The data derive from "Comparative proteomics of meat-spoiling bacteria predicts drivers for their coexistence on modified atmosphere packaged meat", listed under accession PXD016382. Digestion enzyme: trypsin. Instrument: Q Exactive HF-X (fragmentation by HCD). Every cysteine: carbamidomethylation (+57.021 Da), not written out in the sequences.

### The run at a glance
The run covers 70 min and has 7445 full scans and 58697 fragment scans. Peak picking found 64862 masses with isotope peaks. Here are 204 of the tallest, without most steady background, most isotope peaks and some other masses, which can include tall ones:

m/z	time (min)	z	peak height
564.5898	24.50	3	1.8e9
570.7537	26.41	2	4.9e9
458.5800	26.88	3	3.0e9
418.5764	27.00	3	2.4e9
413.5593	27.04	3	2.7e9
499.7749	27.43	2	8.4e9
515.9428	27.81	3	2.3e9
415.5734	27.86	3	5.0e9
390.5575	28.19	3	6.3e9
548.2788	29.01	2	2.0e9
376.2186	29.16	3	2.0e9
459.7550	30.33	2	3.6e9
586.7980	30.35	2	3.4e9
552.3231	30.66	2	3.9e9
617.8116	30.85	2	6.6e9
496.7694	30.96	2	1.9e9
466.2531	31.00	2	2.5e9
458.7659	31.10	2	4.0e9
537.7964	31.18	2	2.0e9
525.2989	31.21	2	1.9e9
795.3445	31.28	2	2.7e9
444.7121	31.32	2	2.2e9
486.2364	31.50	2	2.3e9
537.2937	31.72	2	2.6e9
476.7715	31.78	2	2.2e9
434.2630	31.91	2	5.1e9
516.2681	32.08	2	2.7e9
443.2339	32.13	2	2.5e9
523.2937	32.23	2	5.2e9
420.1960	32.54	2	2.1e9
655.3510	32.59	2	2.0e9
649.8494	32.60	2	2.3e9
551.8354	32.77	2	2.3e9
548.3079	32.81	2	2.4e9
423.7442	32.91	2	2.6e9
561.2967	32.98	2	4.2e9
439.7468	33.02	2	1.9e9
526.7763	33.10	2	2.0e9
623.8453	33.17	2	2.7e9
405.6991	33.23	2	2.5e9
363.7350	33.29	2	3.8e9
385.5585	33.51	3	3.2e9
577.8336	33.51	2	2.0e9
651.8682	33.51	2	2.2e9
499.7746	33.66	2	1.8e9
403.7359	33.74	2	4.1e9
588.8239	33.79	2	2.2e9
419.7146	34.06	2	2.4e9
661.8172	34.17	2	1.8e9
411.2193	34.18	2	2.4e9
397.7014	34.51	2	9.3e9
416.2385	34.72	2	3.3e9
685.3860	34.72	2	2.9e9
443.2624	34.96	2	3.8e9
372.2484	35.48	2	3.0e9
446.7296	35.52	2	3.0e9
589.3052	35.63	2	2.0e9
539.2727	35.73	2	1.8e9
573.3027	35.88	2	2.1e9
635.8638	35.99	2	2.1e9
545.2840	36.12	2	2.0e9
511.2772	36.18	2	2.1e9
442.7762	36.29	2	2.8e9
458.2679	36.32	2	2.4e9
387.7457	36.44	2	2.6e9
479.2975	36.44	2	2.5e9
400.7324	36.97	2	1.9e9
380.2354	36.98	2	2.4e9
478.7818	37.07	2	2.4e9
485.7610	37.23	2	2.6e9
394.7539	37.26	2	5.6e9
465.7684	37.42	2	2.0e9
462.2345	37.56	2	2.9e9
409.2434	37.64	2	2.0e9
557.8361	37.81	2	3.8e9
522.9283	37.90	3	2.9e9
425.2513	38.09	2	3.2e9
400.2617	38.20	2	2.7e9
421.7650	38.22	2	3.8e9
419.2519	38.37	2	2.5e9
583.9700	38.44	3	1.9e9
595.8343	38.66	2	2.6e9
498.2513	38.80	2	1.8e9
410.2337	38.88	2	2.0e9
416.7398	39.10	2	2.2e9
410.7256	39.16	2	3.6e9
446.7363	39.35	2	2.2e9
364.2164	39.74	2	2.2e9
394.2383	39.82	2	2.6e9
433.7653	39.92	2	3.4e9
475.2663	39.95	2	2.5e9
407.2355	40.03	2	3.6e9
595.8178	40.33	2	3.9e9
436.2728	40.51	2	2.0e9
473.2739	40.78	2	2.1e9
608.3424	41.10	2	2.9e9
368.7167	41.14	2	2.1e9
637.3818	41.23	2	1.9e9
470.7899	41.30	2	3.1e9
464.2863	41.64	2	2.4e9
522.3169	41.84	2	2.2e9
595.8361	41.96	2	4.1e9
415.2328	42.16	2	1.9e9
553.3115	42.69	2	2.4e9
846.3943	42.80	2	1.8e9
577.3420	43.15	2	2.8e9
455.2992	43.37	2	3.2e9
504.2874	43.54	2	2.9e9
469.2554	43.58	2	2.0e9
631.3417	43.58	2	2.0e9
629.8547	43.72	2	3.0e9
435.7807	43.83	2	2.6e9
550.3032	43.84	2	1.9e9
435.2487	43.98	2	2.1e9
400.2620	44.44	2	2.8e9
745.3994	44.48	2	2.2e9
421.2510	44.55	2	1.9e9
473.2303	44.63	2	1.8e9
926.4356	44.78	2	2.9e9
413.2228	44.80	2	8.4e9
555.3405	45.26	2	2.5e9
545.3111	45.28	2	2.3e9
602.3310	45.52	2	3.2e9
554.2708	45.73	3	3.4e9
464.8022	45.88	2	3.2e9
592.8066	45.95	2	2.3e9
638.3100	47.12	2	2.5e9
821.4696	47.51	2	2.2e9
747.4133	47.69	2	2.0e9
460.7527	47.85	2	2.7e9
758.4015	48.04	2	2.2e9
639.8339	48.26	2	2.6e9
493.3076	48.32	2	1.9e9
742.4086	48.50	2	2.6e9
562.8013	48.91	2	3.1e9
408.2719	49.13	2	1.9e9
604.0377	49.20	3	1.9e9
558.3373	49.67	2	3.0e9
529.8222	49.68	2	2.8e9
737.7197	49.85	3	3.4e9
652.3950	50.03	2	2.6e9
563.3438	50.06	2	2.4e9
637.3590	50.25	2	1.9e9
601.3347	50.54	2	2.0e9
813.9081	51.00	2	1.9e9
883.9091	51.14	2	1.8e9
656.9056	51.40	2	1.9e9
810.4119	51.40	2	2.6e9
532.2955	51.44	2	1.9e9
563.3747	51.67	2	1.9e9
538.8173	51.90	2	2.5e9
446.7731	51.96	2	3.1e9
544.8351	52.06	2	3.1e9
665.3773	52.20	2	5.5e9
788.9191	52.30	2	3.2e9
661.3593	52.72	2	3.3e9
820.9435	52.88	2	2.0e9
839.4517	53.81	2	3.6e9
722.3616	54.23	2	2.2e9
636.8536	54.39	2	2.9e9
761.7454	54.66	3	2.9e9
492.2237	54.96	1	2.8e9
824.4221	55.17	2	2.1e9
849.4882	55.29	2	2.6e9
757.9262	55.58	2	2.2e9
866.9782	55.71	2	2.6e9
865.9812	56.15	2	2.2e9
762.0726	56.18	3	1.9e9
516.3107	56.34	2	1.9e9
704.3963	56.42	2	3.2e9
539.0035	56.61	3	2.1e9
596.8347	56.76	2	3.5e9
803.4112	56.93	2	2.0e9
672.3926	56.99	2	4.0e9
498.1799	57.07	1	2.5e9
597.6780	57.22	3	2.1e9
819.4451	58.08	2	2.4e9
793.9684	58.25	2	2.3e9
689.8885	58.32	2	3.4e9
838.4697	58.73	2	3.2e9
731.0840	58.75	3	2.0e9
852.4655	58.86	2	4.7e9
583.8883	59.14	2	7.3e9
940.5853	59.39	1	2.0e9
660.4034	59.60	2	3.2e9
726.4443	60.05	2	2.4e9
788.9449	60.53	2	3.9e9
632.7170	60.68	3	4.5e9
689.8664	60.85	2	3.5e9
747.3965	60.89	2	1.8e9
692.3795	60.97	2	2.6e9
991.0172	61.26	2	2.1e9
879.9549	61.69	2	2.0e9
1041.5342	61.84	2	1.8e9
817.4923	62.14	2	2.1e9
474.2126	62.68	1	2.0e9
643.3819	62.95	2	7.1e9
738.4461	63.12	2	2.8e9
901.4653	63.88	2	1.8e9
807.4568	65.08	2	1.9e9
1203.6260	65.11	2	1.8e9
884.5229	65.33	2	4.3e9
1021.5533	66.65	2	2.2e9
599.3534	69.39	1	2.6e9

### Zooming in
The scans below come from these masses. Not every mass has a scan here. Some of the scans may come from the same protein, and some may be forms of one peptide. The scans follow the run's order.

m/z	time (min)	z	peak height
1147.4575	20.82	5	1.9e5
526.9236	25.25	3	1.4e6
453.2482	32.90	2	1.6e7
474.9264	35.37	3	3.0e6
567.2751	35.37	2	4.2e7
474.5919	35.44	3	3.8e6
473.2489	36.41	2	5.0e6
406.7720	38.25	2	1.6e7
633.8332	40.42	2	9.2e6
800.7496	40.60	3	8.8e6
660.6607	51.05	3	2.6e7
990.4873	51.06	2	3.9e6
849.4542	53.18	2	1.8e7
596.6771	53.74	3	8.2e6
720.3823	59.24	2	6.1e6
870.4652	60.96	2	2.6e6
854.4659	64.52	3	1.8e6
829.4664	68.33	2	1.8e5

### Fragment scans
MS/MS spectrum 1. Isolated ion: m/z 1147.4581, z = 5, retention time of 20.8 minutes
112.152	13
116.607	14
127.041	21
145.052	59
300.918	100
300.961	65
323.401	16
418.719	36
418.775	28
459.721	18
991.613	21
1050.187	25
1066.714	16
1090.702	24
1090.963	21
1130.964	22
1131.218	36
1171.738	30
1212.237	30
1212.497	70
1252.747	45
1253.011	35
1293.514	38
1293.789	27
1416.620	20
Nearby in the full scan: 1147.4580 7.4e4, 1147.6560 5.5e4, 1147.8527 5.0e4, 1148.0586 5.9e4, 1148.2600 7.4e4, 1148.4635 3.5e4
Leading candidate: no reliable match

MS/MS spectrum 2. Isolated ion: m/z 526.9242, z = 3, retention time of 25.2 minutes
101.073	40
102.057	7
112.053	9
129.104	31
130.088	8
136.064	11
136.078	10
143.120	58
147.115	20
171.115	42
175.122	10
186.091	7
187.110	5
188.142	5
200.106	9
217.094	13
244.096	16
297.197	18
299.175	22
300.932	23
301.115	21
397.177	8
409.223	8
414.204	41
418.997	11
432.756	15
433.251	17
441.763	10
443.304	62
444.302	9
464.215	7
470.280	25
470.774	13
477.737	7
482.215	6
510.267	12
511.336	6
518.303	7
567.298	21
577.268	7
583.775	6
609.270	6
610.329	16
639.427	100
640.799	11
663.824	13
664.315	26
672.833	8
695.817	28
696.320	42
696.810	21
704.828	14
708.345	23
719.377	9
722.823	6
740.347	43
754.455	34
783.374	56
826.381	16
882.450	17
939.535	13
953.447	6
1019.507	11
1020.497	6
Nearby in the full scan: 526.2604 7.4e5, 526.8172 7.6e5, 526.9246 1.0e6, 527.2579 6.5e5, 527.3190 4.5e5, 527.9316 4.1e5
Leading candidate: VAQNM(+15.99)HVSEGTAYR
How sure: firm, 99%
Runners-up: nothing close
Protein: CBS domain-containing protein (BTBSAS_10193, A0A1D2KCF5)
Annotation:
101.073,imm. Q
102.057,imm. E
136.078,imm. Y
143.120,a2
171.115,b2
175.122,y1
299.175,b3
409.223,y3
510.267,y4
567.298,y5
577.268,b11-NH3++
583.775,y10++
640.799,y11++
695.817,y12-H2O++
696.320,y12-NH3++
704.828,y12++
708.345,y13-CH4SO++
740.347,y13++
783.374,y7
882.450,y8
1019.507,y9

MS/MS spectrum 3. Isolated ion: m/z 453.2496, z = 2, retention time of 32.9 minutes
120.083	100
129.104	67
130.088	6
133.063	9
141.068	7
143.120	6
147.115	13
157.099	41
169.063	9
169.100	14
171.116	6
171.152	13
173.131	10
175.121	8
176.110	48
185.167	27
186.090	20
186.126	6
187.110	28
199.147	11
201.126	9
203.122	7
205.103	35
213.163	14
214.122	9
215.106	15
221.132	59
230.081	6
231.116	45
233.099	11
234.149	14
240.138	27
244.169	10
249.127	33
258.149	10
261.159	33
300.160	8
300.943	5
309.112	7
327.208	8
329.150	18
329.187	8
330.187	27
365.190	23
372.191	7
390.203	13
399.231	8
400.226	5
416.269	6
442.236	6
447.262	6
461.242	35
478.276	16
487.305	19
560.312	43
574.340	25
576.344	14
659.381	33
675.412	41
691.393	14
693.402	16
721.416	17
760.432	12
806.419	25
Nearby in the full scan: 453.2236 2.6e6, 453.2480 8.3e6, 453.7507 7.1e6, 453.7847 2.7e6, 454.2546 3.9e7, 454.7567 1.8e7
Leading candidate: VDNVIMSK
How sure: firm, 99%
Runners-up: nothing close
Protein: CBS domain-containing protein (BTBSAS_10193, A0A1D2KCF5)
Annotation:
129.104,y1-H2O
130.088,y1-NH3
147.115,y1
187.110,a2
215.106,b2
234.149,y2
327.208,int NVI
329.150,b3
365.190,y3
442.236,int DNVI
478.276,y4
691.393,y6
806.419,y7

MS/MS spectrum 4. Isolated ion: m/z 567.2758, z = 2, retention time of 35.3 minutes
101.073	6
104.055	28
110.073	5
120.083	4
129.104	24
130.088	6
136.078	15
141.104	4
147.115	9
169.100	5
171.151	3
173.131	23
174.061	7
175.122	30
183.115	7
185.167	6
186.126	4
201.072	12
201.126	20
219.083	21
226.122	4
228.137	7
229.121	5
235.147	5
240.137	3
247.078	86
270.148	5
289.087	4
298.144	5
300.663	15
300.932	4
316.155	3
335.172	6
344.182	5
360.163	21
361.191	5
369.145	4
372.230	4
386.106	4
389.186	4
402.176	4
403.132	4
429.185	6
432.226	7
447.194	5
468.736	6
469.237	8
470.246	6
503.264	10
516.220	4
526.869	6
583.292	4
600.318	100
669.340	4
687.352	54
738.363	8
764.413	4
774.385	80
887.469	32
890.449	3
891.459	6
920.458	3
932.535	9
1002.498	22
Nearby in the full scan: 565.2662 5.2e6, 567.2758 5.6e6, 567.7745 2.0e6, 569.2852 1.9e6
Leading candidate: MDLSSPAAADR
How sure: firm, 99%
Runners-up: nothing close
Protein: Putative transcriptional regulator, AsnC/Lrp family (BTBSAS_80006, A0A2X0PY00)
Annotation:
104.055,imm. M
141.104,int PA-CO
169.100,int PA
173.131,int LS-CO
175.122,y1
183.115,int LS-H2O
201.126,int LS
219.083,a2
229.121,int DL
240.137,int PAA
247.078,b2
298.144,int DLS-H2O
300.663,y6++
316.155,int DLS
335.172,y7-H2O++
344.182,y7++
360.163,b3
361.191,y3
429.185,b4-H2O
432.226,y4
447.194,b4
503.264,y5
516.220,b5-H2O
583.292,y6-NH3
600.318,y6
669.340,y7-H2O
687.352,y7
774.385,y8
887.469,y9
1002.498,y10

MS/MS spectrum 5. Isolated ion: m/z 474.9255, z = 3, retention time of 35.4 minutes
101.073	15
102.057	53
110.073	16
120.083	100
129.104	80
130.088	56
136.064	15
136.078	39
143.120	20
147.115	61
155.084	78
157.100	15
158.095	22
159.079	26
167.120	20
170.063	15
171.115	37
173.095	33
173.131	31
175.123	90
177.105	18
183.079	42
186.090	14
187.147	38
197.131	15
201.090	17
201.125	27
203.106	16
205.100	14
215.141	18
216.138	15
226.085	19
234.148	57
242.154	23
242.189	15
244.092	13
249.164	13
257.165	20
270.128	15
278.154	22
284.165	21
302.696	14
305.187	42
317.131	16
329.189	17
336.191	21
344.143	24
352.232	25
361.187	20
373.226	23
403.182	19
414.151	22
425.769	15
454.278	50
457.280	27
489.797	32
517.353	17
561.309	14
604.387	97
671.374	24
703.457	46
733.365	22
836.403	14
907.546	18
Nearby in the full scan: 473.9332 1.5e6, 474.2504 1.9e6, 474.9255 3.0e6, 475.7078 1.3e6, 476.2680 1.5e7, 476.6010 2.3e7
Leading candidate: EAENAGFVSTIKR as its M+1 isotope
How sure: firm, 99%
Runners-up: nothing close
Protein: CBS domain-containing protein (BTBSAS_10193, A0A1D2KCF5)
Annotation:
102.057,a1
120.083,imm. F
158.095,y1-NH3
173.095,a2
175.123,y1
183.079,b2-H2O
201.090,b2
302.696,y5++
352.232,y6++
425.769,y7++
454.278,y8++
489.797,y9++
517.353,y4
604.387,y5
703.457,y6
907.546,y8

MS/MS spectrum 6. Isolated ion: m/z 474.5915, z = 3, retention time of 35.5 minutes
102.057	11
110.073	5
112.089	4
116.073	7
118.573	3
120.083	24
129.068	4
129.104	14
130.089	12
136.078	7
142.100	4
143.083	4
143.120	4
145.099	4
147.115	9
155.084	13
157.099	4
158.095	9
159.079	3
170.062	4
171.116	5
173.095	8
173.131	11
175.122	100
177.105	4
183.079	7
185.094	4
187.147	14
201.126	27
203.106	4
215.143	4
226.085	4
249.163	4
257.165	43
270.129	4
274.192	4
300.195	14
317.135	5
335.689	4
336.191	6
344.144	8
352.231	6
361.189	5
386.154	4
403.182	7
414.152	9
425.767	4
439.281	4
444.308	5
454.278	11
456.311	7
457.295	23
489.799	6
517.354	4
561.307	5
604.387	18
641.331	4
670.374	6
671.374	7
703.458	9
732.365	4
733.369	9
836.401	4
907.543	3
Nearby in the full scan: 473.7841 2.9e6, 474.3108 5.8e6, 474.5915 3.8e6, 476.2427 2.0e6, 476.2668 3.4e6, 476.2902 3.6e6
Leading candidate: EAENAGFVSTIKR
How sure: firm, 99%
Runners-up: nothing close
Protein: CBS domain-containing protein (BTBSAS_10193, A0A1D2KCF5)
Annotation:
102.057,a1
112.089,imm. R-NH3
120.083,imm. F
158.095,y1-NH3
173.095,a2
175.122,y1
183.079,b2-H2O
352.231,y6++
425.767,y7++
454.278,y8++
489.799,y9++
517.354,y4
604.387,y5
703.458,y6
907.543,y8

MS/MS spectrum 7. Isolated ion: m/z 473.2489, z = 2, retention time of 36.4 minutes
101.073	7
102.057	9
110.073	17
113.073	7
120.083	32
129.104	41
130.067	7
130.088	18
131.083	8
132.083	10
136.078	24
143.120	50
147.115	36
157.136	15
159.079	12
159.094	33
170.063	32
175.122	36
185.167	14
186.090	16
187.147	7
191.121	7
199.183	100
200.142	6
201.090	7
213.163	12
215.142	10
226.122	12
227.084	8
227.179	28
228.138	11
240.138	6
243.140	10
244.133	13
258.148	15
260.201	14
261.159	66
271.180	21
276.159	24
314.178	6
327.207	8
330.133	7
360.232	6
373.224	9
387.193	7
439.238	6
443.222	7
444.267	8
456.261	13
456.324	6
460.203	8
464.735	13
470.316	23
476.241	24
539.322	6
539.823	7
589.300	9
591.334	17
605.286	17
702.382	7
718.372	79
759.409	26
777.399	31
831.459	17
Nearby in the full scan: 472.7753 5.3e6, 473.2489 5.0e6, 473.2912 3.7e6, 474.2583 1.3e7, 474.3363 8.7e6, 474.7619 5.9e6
Leading candidate: WGLNQAEK
How sure: firm, 99%
Runners-up: nothing close
Protein: Esterase (CNY62_02910, A0A1D2LPE5)
Annotation:
101.073,imm. Q
102.057,imm. E
129.104,y1-H2O
130.088,y1-NH3
147.115,y1
159.094,imm. W
258.148,y2-H2O
276.159,y2
464.735,parent-NH3++
589.300,y5
702.382,y6
759.409,y7
Likely also present: IILEAEEK [z=2] - b2 227.179, y4 476.241, y5 605.286, y6 718.372, y7 831.459

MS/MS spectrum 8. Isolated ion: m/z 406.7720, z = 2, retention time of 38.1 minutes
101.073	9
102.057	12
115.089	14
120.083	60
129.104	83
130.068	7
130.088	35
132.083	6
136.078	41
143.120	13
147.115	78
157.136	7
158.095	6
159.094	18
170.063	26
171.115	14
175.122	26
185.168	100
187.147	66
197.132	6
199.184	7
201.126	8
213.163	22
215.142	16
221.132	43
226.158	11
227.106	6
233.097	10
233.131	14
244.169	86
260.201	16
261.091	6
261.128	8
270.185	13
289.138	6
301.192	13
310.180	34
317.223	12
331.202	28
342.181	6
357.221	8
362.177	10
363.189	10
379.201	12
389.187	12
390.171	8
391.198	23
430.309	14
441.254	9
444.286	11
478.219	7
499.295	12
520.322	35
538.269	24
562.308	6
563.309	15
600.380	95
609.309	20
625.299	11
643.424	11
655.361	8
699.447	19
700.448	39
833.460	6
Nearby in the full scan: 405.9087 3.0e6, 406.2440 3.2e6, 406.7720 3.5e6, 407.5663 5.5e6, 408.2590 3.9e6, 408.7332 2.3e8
Leading candidate: LVGVISPK
How sure: firm, 99%
Runners-up: nothing close
Protein: CBS domain-containing protein (BTBSAS_10193, A0A1D2KCF5)
Annotation:
129.104,y1-H2O
130.088,y1-NH3
147.115,y1
185.168,a2
213.163,b2
226.158,y2-H2O
244.169,y2
270.185,b3
331.202,y3
357.221,int GVIS
444.286,y4
600.380,y6
699.447,y7

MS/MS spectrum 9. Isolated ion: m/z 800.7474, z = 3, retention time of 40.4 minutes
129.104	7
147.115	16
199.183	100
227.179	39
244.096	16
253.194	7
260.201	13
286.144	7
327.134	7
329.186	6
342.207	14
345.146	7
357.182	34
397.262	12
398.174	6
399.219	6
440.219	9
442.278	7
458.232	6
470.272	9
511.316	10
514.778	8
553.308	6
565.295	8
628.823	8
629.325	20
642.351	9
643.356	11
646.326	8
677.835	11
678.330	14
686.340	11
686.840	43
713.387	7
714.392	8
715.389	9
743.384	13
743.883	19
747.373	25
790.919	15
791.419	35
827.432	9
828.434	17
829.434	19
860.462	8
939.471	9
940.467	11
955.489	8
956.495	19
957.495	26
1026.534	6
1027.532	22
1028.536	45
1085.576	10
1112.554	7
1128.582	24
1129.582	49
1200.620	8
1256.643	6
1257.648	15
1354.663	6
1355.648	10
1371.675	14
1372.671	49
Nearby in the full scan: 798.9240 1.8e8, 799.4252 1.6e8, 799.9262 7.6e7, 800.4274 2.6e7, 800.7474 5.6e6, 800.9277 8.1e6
Leading candidate: LKATEETEIN(+0.98)GQGPAITAEEAAR
How sure: tentative, 40%
Runners-up: LKATEETEINGQ(+0.98)GPAITAEEAAR [speculative, 15%]; something else [tentative, 45%]
Too few site-determining ions to place the modification firmly.
Protein: Tagatose-6-phosphate kinase (pfkB, A0A1D2KNP4), if the peptide is right
Annotation, taking the likeliest candidate:
286.144,int IN(+0.98)G
514.778,y10++
646.326,y6
677.835,b13-H2O++
678.330,b13-NH3++
686.840,b13++
747.373,y7
827.432,b16++
860.462,y8
1028.536,y10
1085.576,y11
1112.554,b10-H2O
1200.620,parent++
1354.663,b13-H2O
1355.648,b13-NH3
1372.671,b13

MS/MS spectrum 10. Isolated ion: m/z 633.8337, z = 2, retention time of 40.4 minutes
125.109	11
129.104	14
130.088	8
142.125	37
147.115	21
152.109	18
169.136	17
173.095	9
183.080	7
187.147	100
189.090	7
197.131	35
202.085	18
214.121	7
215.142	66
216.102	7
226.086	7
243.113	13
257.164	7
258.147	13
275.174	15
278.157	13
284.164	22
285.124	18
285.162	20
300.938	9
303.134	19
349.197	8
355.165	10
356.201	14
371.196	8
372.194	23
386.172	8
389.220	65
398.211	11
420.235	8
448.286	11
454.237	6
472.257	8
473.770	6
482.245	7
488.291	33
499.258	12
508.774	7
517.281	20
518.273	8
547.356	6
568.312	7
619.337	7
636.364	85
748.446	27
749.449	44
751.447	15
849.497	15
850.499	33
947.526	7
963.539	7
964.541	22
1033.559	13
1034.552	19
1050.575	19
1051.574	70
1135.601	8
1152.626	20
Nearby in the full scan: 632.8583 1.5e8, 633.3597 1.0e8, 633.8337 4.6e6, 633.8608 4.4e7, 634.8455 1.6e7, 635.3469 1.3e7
Leading candidate: EAENAGFVSTIK as its M+1 isotope
How sure: speculative, 35%
Runners-up: something else [fair, 65%]
Protein: CBS domain-containing protein (BTBSAS_10193, A0A1D2KCF5), if the peptide is right
Annotation:
130.088,y1-NH3
147.115,y1
173.095,a2
183.080,b2-H2O
547.356,y5
751.447,y7

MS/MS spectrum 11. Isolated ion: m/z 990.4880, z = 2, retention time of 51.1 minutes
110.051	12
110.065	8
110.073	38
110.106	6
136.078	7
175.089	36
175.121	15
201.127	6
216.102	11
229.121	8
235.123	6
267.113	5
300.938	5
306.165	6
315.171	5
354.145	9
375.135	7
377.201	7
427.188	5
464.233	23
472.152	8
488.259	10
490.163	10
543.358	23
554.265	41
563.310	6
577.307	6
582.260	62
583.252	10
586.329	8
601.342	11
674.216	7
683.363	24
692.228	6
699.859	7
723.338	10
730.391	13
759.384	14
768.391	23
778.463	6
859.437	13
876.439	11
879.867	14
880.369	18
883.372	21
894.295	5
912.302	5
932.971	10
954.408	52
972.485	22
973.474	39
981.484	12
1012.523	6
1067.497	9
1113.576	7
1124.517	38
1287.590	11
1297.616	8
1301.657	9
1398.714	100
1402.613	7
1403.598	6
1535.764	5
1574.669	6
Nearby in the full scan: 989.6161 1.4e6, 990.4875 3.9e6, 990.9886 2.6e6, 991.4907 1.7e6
Leading candidate: DISEHPSTTTIDYLMTR
How sure: firm, 99%
Runners-up: nothing close
Protein: CBS domain-containing protein (BTBSAS_10193, A0A1D2KCF5)
Annotation:
110.073,imm. H
136.078,imm. Y
175.121,y1
201.127,a2
229.121,b2
354.145,int SEH
427.188,b4-H2O
554.265,a5
582.260,b5
683.363,y5
699.859,y12++
759.384,y13-H2O++
768.391,y13++
932.971,y16++
981.484,parent-H2O++
1012.523,y8
1113.576,y9
1297.616,b12
1301.657,y11
1398.714,y12
1535.764,y13

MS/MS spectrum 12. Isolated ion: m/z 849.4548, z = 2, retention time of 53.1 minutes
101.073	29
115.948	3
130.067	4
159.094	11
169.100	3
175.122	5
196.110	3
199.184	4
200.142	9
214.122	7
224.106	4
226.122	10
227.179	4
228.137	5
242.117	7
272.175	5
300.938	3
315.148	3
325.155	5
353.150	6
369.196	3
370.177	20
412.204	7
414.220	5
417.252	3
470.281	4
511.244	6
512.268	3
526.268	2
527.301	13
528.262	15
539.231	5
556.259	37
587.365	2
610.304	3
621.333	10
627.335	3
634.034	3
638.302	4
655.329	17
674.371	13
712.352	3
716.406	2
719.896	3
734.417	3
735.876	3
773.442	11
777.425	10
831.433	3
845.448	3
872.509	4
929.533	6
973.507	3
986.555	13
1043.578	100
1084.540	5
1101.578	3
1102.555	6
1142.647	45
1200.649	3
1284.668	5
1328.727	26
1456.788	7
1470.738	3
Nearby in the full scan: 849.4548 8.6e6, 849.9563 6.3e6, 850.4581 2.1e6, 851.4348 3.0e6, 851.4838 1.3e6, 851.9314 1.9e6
Leading candidate: SPQWRGGGVVFGPTPR
How sure: good, 90%
Runners-up: nothing close
Protein: Large ribosomal subunit protein uL4 (rplD, A0A2R7ZTU5, Carnobacterium divergens)
Annotation:
101.073,imm. Q
159.094,imm. W
175.122,y1
214.122,int GGV
272.175,y2
412.204,int PQW
470.281,y4
527.301,y5
674.371,y6
773.442,y7
872.509,y8
929.533,y9
986.555,y10
1043.578,y11

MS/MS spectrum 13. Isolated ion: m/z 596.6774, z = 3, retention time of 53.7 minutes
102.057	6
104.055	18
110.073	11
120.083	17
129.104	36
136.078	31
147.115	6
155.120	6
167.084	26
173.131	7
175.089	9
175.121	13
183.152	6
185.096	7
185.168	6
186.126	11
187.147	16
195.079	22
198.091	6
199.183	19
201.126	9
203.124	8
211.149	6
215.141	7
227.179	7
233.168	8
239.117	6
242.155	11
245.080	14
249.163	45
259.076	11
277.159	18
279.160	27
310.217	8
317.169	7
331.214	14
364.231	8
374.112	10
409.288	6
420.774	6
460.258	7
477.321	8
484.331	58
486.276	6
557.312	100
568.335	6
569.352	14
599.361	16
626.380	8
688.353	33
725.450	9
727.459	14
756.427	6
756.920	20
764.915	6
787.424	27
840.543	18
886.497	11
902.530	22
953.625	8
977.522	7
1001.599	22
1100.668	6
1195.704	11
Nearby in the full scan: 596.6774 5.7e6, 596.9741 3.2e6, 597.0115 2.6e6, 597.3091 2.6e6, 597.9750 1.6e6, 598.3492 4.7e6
Leading candidate: YIMGKPIVVVMPEVGR
How sure: firm, 99%
Runners-up: nothing close
Protein: Esterase (CNY62_02910, A0A1D2LPE5)
Annotation:
102.057,imm. E
104.055,imm. M
136.078,imm. Y
175.121,y1
183.152,int PI-CO
186.126,int GK
211.149,int PI
249.163,a2
277.159,b2
279.160,y5++
310.217,int PIV
317.169,int MGK
331.214,y3
409.288,int PIVV
460.258,y4
557.312,y5
688.353,y6
787.424,y7
886.497,y8
902.530,b8
1001.599,b9
1100.668,b10
1195.704,y11
Likely also present: EM(+15.99)DEEWLLKDPIVR [z=3] - y4 484.331, y5 599.361, y6 727.459, y7 840.543, y8 953.625

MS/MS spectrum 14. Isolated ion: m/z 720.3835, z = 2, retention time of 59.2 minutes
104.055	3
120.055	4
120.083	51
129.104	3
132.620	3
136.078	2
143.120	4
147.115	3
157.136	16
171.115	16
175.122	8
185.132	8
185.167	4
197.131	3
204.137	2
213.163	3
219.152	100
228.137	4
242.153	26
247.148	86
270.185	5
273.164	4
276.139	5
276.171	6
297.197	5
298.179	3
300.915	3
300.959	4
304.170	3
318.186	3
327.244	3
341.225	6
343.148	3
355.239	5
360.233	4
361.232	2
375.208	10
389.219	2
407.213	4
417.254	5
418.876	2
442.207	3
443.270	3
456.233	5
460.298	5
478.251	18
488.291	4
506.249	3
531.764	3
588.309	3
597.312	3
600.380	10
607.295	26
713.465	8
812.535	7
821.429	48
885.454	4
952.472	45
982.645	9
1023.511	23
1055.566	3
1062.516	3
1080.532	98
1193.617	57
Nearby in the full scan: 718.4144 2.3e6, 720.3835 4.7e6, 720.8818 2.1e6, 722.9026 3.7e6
Leading candidate: FVIGAMTIEAMTR
How sure: firm, 99%
Runners-up: nothing close
Protein: CBS domain-containing protein (BTBSAS_10193, A0A1D2KCF5)
Annotation:
104.055,imm. M
120.083,imm. F
143.120,int IG-CO
171.115,int IG
175.122,y1
185.167,int VI-CO
213.163,int VI
219.152,a2
242.153,int IGA
247.148,b2
270.185,int VIG
276.171,y2
341.225,int VIGA
360.233,b3
407.213,y3
417.254,b4
460.298,a5
478.251,y4
488.291,b5
531.764,y10-H2O++
588.309,y11-H2O++
597.312,y11++
607.295,y5
821.429,y7
952.472,y8
1023.511,y9
1062.516,y10-H2O
1080.532,y10
1193.617,y11

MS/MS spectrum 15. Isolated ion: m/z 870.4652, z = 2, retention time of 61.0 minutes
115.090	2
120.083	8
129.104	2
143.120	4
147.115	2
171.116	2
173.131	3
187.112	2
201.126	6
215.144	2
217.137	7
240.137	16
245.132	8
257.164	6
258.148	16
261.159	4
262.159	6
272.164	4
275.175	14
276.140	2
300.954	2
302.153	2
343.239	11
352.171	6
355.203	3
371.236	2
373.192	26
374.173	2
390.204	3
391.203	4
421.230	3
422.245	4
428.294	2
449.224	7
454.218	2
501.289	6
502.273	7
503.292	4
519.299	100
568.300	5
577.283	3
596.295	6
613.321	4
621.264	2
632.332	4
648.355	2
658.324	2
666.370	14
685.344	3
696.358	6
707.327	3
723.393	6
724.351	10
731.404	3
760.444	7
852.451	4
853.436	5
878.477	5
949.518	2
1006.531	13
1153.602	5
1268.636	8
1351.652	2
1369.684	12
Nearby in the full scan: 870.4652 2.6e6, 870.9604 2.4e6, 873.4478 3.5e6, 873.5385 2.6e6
Leading candidate: VTGITN(+0.98)FGAFVELEGGK
How sure: good, 90%
Runners-up: nothing close
Protein: Putative RNA degradation protein (BTBSAS_60010, A0A1D2JZ21)
Annotation:
120.083,imm. F
129.104,y1-H2O
147.115,y1
173.131,a2
187.112,y2-NH3
201.126,b2
240.137,b3-H2O
258.148,b3
261.159,y3
272.164,int TGI
276.140,int FGA
343.239,a4
371.236,b4
390.204,y4
503.292,y5
568.300,y11-H2O++
632.332,y6
685.344,y13++
731.404,y7
878.477,y8
949.518,y9
1006.531,y10
1153.602,y11
1268.636,y12
1369.684,y13

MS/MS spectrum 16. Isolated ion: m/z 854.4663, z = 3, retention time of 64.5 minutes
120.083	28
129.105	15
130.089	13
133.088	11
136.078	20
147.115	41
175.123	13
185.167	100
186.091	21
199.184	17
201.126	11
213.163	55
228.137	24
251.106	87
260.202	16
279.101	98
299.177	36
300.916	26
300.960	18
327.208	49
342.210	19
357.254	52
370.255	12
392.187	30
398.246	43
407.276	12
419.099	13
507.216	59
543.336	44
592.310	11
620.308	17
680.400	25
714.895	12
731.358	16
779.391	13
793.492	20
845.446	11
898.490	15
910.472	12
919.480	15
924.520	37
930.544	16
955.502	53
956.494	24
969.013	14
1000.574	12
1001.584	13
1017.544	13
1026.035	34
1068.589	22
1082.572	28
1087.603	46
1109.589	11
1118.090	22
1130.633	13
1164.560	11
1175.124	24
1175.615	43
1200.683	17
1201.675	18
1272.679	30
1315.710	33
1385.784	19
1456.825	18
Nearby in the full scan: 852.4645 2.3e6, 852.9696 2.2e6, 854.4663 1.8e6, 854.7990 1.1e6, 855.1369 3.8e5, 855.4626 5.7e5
Leading candidate: VLNALNVEN(+0.98)HALGFLGGFTGEFIK
How sure: fair, 80%
Runners-up: something else [speculative, 20%]
Protein: Tagatose-6-phosphate kinase (pfkB, A0A1D2KNP4), if the peptide is right
Annotation:
120.083,imm. F
129.105,y1-H2O
130.089,y1-NH3
147.115,y1
185.167,a2
213.163,b2
228.137,int LGG
260.202,y2
299.177,int LNA
327.208,b3
398.246,b4
407.276,y3
910.472,y17-H2O++
919.480,y17++
955.502,y9
969.013,y18++
1026.035,y19++
1068.589,y10
1082.572,y20++
1109.589,y21-NH3++
1118.090,y21++
1175.124,y22++
1272.679,y12

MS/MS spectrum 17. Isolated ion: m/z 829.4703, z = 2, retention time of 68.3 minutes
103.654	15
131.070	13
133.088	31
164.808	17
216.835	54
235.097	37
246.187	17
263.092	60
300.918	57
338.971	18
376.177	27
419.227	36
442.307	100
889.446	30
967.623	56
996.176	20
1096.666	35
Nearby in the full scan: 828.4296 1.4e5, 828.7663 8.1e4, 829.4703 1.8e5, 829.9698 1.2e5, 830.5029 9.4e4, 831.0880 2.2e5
Leading candidate: MMIWEGIELIPVVK
How sure: good, 90%
Runners-up: nothing close
Protein: CBS domain-containing protein (BTBSAS_10193, A0A1D2KCF5)
Annotation:
235.097,a2
246.187,y2
263.092,b2
376.177,b3
442.307,y4
967.623,y9
1096.666,y10

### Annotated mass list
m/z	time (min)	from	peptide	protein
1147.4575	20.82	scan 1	unassigned	-
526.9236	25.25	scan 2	VAQNM(+15.99)HVSEGTAYR	CBS domain-containing protein (A0A1D2KCF5)
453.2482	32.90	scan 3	VDNVIMSK	CBS domain-containing protein (A0A1D2KCF5)
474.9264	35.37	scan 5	EAENAGFVSTIKR as its M+1 isotope	CBS domain-containing protein (A0A1D2KCF5)
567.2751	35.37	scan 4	MDLSSPAAADR	Putative transcriptional regulator, AsnC/Lrp family (A0A2X0PY00)
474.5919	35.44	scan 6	EAENAGFVSTIKR	CBS domain-containing protein (A0A1D2KCF5)
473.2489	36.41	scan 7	WGLNQAEK	Esterase (A0A1D2LPE5)
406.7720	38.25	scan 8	LVGVISPK	CBS domain-containing protein (A0A1D2KCF5)
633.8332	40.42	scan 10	EAENAGFVSTIK as its M+1 isotope (only a guess)	CBS domain-containing protein (A0A1D2KCF5), if the peptide is right
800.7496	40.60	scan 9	LKATEETEIN(+0.98)GQGPAITAEEAAR (only a guess)	pfkB, if the peptide is right
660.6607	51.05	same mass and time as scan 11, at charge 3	DISEHPSTTTIDYLMTR	CBS domain-containing protein (A0A1D2KCF5)
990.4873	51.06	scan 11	DISEHPSTTTIDYLMTR	CBS domain-containing protein (A0A1D2KCF5)
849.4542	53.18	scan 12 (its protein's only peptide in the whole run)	SPQWRGGGVVFGPTPR	rplD (rests on one peptide)
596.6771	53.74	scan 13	YIMGKPIVVVMPEVGR	Esterase (A0A1D2LPE5)
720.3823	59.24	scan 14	FVIGAMTIEAMTR	CBS domain-containing protein (A0A1D2KCF5)
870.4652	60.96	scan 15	VTGITN(+0.98)FGAFVELEGGK	Putative RNA degradation protein (A0A1D2JZ21)
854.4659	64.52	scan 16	VLNALNVEN(+0.98)HALGFLGGFTGEFIK (uncertain)	pfkB, if the peptide is right
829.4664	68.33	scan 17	MMIWEGIELIPVVK	CBS domain-containing protein (A0A1D2KCF5)

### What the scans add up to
- Scans 2, 3, 5, 6, 8, 11, 14 and 17: 7 peptides of CBS domain-containing protein (BTBSAS_10193, A0A1D2KCF5). These scans cover residues 26-39, 43-55, 99-111, 234-258, 275-288 and 420-427 of its 437 residues. Scan 10 may belong here too.
- Scans 7 and 13: 2 peptides of Esterase (CNY62_02910, A0A1D2LPE5). These scans cover residues 57-72 and 124-131 of its 247 residues.